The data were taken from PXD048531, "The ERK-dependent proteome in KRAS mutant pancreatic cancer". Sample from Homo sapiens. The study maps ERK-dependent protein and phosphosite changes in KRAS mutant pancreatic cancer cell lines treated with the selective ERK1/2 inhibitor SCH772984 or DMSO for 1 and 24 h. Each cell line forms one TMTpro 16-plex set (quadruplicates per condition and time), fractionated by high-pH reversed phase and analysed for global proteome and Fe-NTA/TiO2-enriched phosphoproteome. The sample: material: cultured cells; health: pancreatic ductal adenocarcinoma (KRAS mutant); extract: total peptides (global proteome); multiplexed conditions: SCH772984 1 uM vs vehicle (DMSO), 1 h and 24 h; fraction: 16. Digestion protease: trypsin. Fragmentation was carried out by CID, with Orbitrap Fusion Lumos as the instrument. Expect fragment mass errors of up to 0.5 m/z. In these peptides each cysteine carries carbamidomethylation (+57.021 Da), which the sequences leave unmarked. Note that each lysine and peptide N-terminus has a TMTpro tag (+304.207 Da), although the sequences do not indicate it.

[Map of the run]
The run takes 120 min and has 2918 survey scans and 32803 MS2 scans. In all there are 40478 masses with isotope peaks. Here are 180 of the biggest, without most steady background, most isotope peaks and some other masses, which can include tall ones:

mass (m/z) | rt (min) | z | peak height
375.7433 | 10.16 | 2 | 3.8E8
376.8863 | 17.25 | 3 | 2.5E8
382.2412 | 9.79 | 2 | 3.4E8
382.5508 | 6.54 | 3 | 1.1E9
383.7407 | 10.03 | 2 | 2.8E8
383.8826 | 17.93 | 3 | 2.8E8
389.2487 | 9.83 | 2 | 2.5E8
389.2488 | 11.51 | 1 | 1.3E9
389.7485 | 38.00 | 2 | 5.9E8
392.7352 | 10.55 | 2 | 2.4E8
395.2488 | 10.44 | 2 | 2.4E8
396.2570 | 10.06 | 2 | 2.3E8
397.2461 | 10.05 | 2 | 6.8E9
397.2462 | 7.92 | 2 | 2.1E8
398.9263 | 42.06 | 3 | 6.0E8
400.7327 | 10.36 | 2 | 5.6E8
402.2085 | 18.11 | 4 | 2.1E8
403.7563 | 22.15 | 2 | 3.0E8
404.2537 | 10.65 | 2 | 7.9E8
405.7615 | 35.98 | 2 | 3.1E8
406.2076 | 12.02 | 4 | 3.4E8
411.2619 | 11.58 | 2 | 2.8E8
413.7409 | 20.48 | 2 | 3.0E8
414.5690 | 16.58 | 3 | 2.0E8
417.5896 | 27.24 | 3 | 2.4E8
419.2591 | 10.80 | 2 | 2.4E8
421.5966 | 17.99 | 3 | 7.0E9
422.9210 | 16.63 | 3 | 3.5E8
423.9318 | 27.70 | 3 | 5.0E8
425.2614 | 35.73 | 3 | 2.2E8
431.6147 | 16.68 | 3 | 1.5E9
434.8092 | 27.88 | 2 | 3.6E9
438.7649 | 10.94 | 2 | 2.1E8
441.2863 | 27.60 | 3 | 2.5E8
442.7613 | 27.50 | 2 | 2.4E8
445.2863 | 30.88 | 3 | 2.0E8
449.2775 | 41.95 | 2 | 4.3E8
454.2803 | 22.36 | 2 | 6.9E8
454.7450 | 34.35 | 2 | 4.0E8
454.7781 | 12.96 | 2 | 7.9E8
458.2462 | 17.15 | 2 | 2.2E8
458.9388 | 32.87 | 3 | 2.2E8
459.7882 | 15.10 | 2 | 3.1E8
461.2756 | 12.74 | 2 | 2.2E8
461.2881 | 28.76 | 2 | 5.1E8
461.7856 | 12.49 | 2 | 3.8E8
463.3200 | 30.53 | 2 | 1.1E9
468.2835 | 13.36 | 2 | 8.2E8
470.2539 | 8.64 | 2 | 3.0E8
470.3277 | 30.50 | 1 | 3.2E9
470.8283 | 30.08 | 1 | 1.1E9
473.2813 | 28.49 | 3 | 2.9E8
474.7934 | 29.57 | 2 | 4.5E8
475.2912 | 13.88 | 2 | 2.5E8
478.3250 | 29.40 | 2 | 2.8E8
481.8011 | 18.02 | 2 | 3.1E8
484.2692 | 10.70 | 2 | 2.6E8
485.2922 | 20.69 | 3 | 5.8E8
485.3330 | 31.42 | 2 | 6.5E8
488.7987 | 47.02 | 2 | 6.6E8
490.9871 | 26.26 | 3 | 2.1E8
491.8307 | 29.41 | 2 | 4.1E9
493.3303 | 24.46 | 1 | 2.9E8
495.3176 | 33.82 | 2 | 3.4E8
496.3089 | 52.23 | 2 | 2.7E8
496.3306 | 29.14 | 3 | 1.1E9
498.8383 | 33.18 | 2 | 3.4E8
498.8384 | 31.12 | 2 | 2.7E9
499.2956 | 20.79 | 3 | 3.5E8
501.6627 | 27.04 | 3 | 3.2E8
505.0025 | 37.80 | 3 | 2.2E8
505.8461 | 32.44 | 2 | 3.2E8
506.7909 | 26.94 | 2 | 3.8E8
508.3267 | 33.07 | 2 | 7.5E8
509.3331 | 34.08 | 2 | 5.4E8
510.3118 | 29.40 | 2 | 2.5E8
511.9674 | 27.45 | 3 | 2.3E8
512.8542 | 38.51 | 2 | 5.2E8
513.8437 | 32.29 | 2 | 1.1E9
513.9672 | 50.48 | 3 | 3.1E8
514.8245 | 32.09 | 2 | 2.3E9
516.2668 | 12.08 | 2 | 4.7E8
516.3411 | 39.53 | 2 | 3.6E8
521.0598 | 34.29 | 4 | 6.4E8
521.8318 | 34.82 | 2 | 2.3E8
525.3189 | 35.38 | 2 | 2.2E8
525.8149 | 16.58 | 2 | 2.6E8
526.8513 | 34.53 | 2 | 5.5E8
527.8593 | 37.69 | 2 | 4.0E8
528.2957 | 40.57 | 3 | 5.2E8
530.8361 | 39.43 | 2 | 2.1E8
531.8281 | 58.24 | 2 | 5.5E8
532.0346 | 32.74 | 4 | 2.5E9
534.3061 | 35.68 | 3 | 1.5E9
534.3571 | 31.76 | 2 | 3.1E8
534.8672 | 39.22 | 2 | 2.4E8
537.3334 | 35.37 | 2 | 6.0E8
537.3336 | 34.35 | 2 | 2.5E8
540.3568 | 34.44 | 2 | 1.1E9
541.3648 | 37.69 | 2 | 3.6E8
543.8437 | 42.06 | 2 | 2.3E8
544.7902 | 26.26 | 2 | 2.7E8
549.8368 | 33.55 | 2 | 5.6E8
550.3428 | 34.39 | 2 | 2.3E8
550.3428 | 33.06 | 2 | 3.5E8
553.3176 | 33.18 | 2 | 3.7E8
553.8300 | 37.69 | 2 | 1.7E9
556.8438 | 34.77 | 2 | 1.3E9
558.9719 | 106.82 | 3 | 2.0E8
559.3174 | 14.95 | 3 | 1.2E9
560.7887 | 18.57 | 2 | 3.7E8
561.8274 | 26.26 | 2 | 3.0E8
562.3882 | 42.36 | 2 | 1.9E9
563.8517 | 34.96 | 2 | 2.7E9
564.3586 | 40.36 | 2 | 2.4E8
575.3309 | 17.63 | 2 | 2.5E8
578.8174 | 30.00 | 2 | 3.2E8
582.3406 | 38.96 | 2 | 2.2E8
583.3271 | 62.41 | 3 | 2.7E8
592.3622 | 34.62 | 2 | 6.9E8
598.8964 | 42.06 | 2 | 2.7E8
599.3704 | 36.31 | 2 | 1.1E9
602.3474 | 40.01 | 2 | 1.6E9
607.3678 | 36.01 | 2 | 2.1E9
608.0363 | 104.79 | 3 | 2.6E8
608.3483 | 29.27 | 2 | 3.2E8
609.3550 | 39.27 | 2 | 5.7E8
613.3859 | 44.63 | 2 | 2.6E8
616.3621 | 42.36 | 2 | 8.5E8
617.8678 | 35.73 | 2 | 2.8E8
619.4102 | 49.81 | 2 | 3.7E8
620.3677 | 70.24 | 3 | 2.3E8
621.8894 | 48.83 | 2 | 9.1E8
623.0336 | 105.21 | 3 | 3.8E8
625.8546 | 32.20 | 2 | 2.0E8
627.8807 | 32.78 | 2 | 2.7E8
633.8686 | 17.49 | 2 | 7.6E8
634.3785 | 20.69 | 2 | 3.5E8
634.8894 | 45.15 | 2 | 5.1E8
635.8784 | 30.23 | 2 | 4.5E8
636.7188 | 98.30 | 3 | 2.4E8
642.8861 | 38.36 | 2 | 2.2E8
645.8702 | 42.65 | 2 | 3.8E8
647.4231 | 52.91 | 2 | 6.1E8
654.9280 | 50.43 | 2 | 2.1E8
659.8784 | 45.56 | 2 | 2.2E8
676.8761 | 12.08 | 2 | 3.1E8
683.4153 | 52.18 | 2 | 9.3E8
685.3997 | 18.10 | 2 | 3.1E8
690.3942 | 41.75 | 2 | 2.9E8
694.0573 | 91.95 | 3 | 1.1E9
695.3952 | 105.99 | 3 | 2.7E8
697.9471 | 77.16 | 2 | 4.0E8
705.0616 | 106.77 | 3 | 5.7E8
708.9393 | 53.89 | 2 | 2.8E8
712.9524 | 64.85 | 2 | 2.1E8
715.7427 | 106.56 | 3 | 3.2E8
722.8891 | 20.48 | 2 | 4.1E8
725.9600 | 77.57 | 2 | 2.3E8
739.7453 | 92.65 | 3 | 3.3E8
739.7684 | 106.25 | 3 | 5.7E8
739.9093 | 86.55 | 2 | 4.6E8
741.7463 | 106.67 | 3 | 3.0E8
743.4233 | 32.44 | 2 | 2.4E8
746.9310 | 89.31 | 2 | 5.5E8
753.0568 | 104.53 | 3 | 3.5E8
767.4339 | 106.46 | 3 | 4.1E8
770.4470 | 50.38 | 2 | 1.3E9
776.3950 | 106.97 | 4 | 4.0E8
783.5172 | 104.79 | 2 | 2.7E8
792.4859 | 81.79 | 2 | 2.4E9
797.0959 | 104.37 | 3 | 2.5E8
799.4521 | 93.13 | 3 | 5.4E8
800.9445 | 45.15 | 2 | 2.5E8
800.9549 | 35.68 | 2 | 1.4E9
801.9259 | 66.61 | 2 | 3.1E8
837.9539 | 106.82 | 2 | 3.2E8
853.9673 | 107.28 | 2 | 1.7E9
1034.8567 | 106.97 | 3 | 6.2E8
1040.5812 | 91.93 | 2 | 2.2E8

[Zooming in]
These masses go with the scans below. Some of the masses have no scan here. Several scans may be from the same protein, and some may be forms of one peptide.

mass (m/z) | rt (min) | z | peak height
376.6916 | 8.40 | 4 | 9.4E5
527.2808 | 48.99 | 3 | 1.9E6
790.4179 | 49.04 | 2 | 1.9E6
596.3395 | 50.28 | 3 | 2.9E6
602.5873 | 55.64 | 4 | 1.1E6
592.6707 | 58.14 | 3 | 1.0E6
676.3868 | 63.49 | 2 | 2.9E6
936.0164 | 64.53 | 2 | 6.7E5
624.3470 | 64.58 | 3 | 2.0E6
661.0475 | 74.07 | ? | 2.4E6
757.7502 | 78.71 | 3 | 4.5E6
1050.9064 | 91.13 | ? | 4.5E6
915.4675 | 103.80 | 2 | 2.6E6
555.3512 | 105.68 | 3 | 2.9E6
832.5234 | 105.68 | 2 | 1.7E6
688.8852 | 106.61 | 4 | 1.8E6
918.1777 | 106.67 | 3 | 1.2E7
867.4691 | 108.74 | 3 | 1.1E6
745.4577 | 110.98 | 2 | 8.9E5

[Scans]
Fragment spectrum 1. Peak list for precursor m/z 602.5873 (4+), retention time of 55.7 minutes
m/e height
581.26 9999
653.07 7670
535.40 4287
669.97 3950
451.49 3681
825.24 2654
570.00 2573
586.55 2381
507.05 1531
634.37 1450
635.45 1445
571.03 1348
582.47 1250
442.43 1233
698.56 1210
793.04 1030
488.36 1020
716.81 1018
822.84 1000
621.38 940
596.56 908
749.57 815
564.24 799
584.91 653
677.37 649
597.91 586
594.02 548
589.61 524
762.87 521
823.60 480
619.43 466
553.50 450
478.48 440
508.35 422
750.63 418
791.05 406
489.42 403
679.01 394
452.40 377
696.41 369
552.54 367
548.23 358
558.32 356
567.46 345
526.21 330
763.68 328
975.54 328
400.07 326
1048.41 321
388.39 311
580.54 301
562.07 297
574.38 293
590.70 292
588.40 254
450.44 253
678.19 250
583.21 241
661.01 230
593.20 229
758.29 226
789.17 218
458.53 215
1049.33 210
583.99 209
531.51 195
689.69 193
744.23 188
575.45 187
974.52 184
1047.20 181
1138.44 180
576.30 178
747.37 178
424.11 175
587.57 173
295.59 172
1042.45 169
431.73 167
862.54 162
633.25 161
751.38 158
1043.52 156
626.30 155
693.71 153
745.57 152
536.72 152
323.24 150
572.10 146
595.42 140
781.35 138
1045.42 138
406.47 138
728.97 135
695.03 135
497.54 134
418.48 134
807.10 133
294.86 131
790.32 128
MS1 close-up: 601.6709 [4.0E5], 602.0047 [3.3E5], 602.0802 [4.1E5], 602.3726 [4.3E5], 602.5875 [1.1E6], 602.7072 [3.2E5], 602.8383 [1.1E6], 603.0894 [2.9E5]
Putative peptide: QDAQDLYEAGEKK, firm
Labelled peaks:
451.49	y1
442.43	y2 2+
507.05	y3 2+
535.40	y4 2+
716.81	y7 2+
548.23	b2
619.43	b3
975.54	b6
488.36	b6 2+
570.00	b7 2+
634.37	b8 2+
669.97	b9 2+
698.56	b10 2+
762.87	b11 2+
452.40	y1 isotope

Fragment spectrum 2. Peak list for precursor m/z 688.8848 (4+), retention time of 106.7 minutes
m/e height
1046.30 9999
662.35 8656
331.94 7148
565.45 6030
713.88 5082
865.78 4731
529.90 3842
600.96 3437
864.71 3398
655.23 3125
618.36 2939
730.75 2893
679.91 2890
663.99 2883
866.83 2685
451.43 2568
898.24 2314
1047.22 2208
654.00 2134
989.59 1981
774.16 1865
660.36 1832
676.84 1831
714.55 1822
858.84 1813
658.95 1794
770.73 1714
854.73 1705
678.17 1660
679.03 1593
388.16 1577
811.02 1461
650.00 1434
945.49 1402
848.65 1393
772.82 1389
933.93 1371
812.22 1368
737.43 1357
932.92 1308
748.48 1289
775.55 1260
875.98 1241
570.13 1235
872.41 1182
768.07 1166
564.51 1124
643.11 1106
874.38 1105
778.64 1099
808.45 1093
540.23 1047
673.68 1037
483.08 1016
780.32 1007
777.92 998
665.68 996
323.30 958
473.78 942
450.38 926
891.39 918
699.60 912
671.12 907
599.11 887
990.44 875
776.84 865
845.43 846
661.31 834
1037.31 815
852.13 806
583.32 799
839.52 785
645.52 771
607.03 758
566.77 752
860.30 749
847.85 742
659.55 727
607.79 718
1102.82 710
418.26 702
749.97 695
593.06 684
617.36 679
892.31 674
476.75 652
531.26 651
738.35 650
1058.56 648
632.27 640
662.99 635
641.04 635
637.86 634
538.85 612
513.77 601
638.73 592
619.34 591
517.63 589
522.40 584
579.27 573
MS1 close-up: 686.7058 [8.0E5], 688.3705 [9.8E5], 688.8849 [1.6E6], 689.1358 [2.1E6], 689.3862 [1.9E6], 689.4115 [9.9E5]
Putative peptide: LTVPDDIAANCIYLNIPNK, firm
Labelled peaks:
451.43	y1
565.45	y2
662.35	y3
331.94	y3 2+
775.55	y4
583.32	y7 2+
418.26	b1
618.36	b3
945.49	b6
1058.56	b7
529.90	b7 2+
600.96	b9 2+
875.98	b13 2+
989.59	b15 2+
1046.30	b16 2+
619.34	b3 isotope

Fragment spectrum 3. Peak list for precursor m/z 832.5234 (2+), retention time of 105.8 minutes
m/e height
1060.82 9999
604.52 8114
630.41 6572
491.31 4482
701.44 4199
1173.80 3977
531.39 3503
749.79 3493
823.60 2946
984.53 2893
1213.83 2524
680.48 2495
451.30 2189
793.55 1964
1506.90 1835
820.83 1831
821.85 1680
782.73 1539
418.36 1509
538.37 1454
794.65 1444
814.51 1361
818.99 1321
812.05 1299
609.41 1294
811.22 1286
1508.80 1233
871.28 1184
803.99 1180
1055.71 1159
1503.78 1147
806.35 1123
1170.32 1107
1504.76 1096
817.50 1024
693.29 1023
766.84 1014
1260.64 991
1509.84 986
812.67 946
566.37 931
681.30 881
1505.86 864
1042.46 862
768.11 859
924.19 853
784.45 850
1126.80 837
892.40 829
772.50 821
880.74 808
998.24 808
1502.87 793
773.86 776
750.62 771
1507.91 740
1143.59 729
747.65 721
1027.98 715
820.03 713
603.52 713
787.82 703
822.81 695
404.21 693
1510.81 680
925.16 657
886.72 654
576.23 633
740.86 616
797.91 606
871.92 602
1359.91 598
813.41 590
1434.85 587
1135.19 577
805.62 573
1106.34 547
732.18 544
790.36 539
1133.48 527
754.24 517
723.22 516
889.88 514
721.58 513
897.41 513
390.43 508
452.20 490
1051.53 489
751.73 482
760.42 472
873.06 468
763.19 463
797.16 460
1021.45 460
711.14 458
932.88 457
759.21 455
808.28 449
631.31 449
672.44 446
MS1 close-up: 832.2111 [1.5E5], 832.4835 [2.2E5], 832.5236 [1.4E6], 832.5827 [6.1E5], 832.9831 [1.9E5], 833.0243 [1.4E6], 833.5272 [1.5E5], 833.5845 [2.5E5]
Putative peptide: WLPAVIAASK, firm
Labelled peaks:
451.30	y1
538.37	y2
609.41	y3
680.48	y4
793.55	y5
1060.82	y8
1173.80	y9
491.31	b1
604.52	b2
701.44	b3
772.50	b4
984.53	b6
1055.71	b7
1126.80	b8
1213.83	b9
823.60	precursor-H2O 2+
452.20	y1 isotope
681.30	y4 isotope

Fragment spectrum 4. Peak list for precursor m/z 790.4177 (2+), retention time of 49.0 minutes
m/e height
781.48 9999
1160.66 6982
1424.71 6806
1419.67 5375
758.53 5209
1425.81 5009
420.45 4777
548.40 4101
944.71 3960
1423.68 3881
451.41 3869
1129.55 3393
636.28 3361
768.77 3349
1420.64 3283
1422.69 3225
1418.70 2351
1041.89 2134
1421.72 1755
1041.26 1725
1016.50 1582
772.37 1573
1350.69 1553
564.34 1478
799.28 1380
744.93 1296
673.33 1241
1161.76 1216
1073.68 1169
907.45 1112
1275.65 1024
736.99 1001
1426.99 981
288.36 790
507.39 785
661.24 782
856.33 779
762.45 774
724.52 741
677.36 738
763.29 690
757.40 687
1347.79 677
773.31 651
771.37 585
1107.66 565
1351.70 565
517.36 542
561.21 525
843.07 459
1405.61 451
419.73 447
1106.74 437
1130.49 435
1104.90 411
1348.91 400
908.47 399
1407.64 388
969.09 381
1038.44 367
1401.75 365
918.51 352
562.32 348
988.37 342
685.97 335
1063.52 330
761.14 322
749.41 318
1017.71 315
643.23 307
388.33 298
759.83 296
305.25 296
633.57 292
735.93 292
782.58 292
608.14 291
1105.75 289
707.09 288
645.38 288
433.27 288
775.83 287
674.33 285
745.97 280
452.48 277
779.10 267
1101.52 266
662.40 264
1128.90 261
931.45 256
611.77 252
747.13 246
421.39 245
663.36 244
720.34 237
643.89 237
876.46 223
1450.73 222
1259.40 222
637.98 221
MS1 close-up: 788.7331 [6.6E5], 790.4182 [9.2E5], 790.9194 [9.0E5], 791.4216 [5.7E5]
Putative peptide: DSEYGCLK, firm
Labelled peaks:
451.41	y1
564.34	y2
724.52	y3
944.71	y5
1073.68	y6
1160.66	y7
420.45	b1
507.39	b2
636.28	b3
799.28	b4
856.33	b5
1016.50	b6
1129.55	b7
433.27	y1-H2O
421.39	b1 isotope
452.48	y1 isotope
1130.49	b7 isotope
1161.76	y7 isotope

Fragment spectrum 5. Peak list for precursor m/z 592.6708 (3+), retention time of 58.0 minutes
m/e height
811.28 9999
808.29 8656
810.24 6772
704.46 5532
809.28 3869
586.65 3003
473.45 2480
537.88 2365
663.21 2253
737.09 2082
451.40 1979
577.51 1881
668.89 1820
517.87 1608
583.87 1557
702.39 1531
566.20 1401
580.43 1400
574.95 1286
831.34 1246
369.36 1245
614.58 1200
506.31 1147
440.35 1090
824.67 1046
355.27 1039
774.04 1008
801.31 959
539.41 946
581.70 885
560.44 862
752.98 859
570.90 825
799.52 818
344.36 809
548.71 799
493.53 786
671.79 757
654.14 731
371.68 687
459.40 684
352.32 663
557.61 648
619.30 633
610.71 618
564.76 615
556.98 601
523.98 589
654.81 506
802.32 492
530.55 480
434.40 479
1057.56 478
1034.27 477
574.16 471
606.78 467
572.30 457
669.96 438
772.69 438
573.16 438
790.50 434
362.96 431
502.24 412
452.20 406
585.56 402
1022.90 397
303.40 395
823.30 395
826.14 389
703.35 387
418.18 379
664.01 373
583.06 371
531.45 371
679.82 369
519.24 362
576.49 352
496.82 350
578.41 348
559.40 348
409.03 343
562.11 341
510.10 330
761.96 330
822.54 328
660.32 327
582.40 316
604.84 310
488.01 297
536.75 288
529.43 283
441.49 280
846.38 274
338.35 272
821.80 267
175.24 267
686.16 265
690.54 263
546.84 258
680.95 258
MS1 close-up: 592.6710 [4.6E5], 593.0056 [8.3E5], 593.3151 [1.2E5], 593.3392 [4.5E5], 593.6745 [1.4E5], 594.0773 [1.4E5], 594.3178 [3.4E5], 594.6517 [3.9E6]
Putative peptide: LLREEEYVAPPR, firm
Labelled peaks:
175.24	y1
369.36	y3
440.35	y4
539.41	y5
702.39	y6
831.34	y7
344.36	b3 2+
473.45	b5 2+
537.88	b6 2+
668.89	b8 2+
704.46	b9 2+
752.98	b10 2+
801.31	b11 2+
614.58	y10-H2O 2+
799.52	b4-NH3
586.65	precursor-H2O 3+
441.49	y4 isotope
703.35	y6 isotope

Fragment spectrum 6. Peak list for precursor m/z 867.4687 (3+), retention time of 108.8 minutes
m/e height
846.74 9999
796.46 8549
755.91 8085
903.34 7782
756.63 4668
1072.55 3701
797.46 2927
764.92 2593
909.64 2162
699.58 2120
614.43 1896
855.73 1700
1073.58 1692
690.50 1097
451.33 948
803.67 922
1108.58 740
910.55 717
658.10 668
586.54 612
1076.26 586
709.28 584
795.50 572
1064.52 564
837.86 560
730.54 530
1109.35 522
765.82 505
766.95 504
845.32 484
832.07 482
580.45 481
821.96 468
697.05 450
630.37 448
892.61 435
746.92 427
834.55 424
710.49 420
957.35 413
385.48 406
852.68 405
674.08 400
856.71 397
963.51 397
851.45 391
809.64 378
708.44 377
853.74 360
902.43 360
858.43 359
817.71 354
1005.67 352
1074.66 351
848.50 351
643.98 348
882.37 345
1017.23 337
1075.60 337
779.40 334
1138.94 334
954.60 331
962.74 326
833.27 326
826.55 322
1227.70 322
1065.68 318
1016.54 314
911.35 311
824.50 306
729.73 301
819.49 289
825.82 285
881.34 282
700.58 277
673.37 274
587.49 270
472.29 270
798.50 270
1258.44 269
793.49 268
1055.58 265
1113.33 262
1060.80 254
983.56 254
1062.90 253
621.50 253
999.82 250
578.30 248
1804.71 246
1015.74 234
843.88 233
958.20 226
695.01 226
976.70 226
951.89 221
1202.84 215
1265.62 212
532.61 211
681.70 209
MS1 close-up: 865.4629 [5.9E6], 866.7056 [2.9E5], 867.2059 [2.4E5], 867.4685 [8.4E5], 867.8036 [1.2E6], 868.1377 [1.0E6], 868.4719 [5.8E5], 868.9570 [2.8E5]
Putative peptide: ELPDGTFYSTLYLPINSPLR, firm
Labelled peaks:
472.29	y4
796.46	y7
909.64	y8
1072.55	y9
643.98	y11 2+
1064.52	b7
1227.70	b8
614.43	b8 2+
764.92	b11 2+
846.74	b12 2+
903.34	b13 2+
755.91	b11-H2O 2+
699.58	y6 or b10-H2O 2+
797.46	y7 isotope
910.55	y8 isotope
1065.68	b7 isotope
1073.58	y9 isotope

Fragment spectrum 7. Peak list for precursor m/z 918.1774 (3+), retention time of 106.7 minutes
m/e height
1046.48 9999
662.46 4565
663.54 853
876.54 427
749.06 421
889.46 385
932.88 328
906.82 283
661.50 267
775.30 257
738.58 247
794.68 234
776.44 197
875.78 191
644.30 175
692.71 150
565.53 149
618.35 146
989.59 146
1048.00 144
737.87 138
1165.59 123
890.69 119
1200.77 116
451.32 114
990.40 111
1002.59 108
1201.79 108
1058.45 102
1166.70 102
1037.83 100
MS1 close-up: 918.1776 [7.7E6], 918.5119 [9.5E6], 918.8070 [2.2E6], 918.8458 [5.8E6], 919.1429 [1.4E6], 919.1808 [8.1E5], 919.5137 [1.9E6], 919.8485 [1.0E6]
The same neutral mass as scan 2, in a different charge state and at about the same time. The peaks in common include that scan's b16 2+, y3 and y4.
Putative peptide: LTVPDDIAANCIYLNIPNK, firm
Labelled peaks:
662.46	y3
775.30	y4
889.46	y5
794.68	b12 2+
932.88	b14 2+
1046.48	b16 2+
663.54	y3 isotope

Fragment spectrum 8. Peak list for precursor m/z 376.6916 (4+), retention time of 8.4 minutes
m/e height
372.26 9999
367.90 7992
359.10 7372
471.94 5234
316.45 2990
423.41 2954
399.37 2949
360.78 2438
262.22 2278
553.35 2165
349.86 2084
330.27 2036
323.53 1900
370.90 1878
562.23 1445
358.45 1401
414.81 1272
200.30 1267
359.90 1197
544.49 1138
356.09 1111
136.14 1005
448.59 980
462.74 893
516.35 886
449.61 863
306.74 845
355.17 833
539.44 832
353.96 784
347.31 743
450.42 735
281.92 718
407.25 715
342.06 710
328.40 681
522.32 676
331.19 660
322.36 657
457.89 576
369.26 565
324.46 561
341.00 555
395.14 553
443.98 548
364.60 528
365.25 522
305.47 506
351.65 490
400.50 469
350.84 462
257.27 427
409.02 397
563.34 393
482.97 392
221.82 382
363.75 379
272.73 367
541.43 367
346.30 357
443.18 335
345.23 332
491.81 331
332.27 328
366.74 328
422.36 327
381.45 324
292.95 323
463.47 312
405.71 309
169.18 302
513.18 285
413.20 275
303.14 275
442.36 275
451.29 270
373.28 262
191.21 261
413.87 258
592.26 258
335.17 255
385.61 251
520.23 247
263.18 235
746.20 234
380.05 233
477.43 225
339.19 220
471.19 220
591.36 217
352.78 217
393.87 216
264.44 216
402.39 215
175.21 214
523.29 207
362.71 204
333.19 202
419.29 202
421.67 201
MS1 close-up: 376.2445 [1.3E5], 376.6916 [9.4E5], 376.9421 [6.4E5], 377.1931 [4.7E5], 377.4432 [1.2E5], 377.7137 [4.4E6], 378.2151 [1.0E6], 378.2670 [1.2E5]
Putative peptide: CGHSPVYHSR, firm
Labelled peaks:
175.21	y1
262.22	y2
399.37	y3
200.30	y3 2+
562.23	y4
423.41	y7 2+
522.32	b2
330.27	b3 2+
471.94	b6 2+
553.35	b7 2+
370.90	y6-H2O 2+
462.74	b6-H2O 2+
372.26	precursor-H2O 4+
136.14	imm. Y
400.50	y3 isotope
523.29	b2 isotope
563.34	y4 isotope

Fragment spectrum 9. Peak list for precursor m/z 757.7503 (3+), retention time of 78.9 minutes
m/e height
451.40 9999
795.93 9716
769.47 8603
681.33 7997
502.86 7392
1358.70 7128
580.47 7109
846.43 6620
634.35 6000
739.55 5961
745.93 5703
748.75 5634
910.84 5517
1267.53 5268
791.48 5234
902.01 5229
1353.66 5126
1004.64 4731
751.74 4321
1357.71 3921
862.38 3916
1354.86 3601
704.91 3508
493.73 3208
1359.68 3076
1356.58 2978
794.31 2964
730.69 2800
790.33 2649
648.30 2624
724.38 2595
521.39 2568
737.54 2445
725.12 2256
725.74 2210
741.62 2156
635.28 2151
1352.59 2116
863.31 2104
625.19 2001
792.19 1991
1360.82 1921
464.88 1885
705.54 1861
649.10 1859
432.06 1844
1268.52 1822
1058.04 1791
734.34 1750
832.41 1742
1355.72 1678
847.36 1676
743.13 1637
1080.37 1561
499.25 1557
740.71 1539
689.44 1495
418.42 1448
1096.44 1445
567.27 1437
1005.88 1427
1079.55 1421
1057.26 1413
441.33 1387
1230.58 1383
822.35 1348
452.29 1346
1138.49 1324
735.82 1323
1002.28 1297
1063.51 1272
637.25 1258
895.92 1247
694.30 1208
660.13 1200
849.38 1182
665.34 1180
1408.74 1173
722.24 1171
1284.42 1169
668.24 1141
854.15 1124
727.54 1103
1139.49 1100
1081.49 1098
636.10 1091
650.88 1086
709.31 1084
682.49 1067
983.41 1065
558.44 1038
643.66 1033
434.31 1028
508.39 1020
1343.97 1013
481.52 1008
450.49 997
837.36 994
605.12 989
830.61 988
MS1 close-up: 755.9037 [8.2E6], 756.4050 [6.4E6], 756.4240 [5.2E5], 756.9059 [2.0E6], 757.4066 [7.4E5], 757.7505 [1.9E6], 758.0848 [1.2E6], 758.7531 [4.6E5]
Putative peptide: DTFTPSGQEPILTEK, firm
Labelled peaks:
451.40	y1
580.47	y2
681.33	y3
1004.64	y6
502.86	y6 2+
660.13	y9 2+
521.39	b2
769.47	b4
1138.49	b8
1267.53	b9
634.35	b9 2+
739.55	b11 2+
795.93	b12 2+
846.43	b13 2+
910.84	b14 2+
902.01	b14-H2O 2+
452.29	y1 isotope
682.49	y3 isotope
1139.49	b8 isotope
1268.52	b9 isotope

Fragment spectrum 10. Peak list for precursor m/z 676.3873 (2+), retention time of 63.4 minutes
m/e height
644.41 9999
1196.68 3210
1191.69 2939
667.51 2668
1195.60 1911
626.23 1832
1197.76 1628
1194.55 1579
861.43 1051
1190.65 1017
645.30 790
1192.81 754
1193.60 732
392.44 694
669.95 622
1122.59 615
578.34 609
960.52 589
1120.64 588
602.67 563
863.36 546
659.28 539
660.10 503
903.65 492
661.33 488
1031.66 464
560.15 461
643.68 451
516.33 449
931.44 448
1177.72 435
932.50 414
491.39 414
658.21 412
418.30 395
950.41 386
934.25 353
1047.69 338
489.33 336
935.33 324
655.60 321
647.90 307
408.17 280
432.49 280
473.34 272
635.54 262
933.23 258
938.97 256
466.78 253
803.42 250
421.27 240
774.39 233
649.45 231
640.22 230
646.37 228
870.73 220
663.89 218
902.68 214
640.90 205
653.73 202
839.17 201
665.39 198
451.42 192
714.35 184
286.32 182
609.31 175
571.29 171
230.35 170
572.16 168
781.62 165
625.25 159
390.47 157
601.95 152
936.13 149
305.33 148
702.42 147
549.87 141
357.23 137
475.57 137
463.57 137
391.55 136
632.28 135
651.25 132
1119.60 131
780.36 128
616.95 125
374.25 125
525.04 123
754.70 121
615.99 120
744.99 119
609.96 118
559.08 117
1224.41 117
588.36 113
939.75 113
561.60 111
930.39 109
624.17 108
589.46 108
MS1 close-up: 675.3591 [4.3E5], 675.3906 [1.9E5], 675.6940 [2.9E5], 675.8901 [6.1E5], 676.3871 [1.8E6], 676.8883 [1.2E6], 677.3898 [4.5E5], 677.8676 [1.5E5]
Putative peptide: SVSVWSVAGR, firm
Labelled peaks:
489.33	y5
774.39	y7
861.43	y8
960.52	y9
491.39	b2
578.34	b3
1120.64	b8
1177.72	b9
473.34	b2-H2O
1031.66	b7-H2O
649.45	a4
667.51	precursor-H2O 2+

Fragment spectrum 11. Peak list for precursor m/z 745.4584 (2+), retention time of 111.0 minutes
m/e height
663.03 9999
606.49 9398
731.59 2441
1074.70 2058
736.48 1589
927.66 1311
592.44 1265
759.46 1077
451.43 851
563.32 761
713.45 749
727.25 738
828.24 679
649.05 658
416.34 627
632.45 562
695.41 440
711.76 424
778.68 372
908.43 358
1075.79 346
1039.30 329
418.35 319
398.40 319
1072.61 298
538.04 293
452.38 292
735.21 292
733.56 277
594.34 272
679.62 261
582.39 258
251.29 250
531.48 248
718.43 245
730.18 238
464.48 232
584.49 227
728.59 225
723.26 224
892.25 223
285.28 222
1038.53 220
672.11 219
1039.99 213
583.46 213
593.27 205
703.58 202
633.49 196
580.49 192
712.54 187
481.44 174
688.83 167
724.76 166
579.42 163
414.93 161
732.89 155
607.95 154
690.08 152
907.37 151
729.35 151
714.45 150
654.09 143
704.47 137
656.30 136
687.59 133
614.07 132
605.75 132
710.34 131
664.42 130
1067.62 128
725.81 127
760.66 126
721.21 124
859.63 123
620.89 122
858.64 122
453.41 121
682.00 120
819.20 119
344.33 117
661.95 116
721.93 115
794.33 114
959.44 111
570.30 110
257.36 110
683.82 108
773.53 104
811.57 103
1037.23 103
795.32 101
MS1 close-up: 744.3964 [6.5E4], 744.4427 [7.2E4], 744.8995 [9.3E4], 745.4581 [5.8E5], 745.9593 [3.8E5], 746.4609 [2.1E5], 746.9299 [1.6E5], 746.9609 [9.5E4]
Putative peptide: IITVPVFHLF, firm
Labelled peaks:
416.34	y3
563.32	y4
759.46	y6
1072.61	y9
418.35	b1
531.48	b2
632.45	b3
731.59	b4
927.66	b6
1074.70	b7
606.49	b8 2+
663.03	b9 2+
713.45	b4-H2O
703.58	a4
736.48	precursor-H2O 2+
633.49	b3 isotope
714.45	b4-H2O isotope
1075.79	b7 isotope

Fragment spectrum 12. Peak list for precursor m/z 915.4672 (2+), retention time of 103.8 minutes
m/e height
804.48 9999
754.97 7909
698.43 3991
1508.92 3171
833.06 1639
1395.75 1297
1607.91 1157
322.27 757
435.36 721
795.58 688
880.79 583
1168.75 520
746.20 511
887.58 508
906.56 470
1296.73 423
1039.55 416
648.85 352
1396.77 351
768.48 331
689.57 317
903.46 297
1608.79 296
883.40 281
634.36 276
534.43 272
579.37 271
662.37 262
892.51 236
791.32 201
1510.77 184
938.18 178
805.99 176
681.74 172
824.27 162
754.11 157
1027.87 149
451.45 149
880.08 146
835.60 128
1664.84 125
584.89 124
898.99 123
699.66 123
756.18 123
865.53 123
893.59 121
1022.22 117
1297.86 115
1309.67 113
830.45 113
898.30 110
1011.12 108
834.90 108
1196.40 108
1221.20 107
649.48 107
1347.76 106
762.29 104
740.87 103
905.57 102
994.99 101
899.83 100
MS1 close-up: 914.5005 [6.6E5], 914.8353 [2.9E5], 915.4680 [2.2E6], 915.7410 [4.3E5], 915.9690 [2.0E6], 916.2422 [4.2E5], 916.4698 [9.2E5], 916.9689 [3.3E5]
Putative peptide: SELSGNFEQVIVGM(+15.99), firm
Labelled peaks:
322.27	y3
435.36	y4
534.43	y5
662.37	y6
791.32	y7
634.36	b3
892.51	b6
1039.55	b7
1168.75	b8
1296.73	b9
1395.75	b10
1508.92	b11
1607.91	b12
906.56	precursor-H2O 2+
893.59	b6 isotope
1297.86	b9 isotope
1396.77	b10 isotope
1608.79	b12 isotope

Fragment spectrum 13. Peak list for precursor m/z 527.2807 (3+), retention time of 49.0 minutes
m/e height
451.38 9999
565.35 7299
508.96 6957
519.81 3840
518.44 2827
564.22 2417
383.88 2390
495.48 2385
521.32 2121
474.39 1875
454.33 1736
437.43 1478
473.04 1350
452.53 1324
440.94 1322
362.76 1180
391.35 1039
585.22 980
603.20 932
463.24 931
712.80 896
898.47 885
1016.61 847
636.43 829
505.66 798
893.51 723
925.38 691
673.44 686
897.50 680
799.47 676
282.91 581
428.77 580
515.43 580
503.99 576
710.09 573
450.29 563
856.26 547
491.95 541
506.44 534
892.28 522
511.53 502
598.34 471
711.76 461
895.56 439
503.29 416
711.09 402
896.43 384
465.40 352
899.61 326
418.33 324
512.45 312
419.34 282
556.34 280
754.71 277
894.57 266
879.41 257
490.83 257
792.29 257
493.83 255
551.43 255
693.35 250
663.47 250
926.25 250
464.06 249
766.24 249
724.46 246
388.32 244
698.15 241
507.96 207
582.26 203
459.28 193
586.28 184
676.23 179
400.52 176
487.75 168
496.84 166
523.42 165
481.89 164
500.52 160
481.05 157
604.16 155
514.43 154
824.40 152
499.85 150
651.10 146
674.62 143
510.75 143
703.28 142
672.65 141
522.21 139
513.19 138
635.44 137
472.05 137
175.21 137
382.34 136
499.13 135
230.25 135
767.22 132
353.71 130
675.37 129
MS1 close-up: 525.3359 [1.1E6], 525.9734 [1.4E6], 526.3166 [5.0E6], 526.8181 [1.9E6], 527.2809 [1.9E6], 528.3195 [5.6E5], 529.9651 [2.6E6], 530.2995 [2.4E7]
Same neutral mass as scan 4, in a different charge state and at about the same time. Recurring here: scan 4's b3, b4, b6, y1 and y3.
Putative peptide: DSEYGCLK, good
Labelled peaks:
451.38	y1
724.46	y3
362.76	y3 2+
473.04	y5 2+
636.43	b3
799.47	b4
1016.61	b6
508.96	b6 2+
565.35	b7 2+
391.35	y4 2+ or b4-H2O 2+
521.32	precursor-H2O 3+
452.53	y1 isotope

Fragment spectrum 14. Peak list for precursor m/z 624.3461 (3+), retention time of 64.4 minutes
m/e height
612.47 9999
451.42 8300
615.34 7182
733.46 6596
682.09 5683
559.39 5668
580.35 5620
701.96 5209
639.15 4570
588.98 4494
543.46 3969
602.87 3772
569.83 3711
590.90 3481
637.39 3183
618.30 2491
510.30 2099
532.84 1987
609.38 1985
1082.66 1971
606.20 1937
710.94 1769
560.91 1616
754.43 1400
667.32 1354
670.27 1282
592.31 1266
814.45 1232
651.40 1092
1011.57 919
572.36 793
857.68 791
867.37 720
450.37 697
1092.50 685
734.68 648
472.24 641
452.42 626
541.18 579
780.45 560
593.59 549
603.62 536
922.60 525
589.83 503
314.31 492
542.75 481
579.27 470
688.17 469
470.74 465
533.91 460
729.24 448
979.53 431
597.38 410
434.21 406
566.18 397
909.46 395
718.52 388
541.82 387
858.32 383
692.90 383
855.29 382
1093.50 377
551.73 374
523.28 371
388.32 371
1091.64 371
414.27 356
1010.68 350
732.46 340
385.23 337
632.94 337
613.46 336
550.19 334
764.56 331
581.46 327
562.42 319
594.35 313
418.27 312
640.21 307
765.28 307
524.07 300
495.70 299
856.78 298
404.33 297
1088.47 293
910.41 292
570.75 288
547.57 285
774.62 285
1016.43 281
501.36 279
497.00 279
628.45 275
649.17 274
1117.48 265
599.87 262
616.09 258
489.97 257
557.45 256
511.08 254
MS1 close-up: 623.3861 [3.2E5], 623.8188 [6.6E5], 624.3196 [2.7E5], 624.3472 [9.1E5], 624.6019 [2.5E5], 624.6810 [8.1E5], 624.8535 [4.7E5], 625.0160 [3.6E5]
Putative peptide: DLSIPTDASSEK, firm
Labelled peaks:
451.42	y1
580.35	y2
667.32	y3
754.43	y4
470.74	y6 2+
569.83	y8 2+
670.27	y10 2+
733.46	b4
559.39	b8 2+
602.87	b9 2+
710.94	b11 2+
560.91	y8-H2O 2+
637.39	b10-H2O 2+
701.96	b11-H2O 2+
592.31	a3
452.42	y1 isotope
581.46	y2 isotope

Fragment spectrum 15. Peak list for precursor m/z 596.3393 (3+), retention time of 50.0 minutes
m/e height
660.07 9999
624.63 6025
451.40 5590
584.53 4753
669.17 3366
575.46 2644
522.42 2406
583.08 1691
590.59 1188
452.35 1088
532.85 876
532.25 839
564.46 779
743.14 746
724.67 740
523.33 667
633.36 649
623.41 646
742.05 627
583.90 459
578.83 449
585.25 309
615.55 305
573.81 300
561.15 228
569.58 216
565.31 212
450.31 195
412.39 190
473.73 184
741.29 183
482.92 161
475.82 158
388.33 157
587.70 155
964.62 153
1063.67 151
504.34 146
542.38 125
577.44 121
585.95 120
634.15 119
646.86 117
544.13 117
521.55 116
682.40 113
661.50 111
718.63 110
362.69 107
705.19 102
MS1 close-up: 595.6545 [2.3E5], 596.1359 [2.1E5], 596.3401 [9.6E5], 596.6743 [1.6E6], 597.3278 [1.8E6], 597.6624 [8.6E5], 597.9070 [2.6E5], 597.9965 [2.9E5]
Putative peptide: SNLDTEVTTAK, firm
Labelled peaks:
451.40	y1
522.42	y2
623.41	y3
724.67	y4
584.53	y8 2+
532.25	b7 2+
583.08	b8 2+
633.36	b9 2+
669.17	b10 2+
573.81	b8-H2O 2+
624.63	b9-H2O 2+
660.07	b10-H2O 2+
590.59	precursor-H2O 3+
452.35	y1 isotope

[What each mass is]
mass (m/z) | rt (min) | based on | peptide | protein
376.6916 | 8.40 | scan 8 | CGHSPVYHSR | THADA
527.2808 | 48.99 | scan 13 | DSEYGCLK | DICER1
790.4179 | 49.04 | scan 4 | DSEYGCLK | DICER1
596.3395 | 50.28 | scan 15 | SNLDTEVTTAK | BIRC6
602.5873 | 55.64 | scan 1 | QDAQDLYEAGEKK | ANXA4
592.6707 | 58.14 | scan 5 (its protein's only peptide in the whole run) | LLREEEYVAPPR | TRAF3IP2 (rests on one peptide)
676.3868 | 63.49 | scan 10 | SVSVWSVAGR | QTRT2
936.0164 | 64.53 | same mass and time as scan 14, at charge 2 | DLSIPTDASSEK | MAP2
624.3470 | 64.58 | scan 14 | DLSIPTDASSEK | MAP2
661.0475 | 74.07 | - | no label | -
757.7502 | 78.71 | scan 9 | DTFTPSGQEPILTEK | MAP2
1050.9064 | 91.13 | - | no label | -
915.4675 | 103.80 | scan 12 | SELSGNFEQVIVGM(+15.99) | ANXA4
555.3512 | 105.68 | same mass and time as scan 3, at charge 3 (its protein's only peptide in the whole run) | WLPAVIAASK | ATG7 (rests on one peptide)
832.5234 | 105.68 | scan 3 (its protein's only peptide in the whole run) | WLPAVIAASK | ATG7 (rests on one peptide)
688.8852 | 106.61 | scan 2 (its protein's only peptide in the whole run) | LTVPDDIAANCIYLNIPNK | DDAH1 (rests on one peptide)
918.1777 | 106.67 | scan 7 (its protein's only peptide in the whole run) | LTVPDDIAANCIYLNIPNK | DDAH1 (rests on one peptide)
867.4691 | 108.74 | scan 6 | ELPDGTFYSTLYLPINSPLR | DICER1
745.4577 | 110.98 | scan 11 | IITVPVFHLF | BIRC6

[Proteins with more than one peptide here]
- Scans 1 and 12: 2 peptides of Annexin A4 (ANXA4, P09525). These scans cover residues 70-83 and 173-185 of its 319 residues.
- Scans 4, 6 and 13: 2 peptides of Endoribonuclease Dicer (DICER1, Q9UPY3). These scans cover residues 657-676 and 1636-1643 of its 1922 residues.
- Scans 9 and 14: 2 peptides of Microtubule-associated protein 2 (MAP2, P11137). These scans cover residues 424-438 and 1003-1014 of its 1827 residues.
- Scans 11 and 15: 2 peptides of Dual E2 ubiquitin-conjugating enzyme/E3 ubiquitin-protein ligase BIRC6 (BIRC6, Q9NR09). These scans cover residues 2301-2311 and 3959-3968 of its 4857 residues.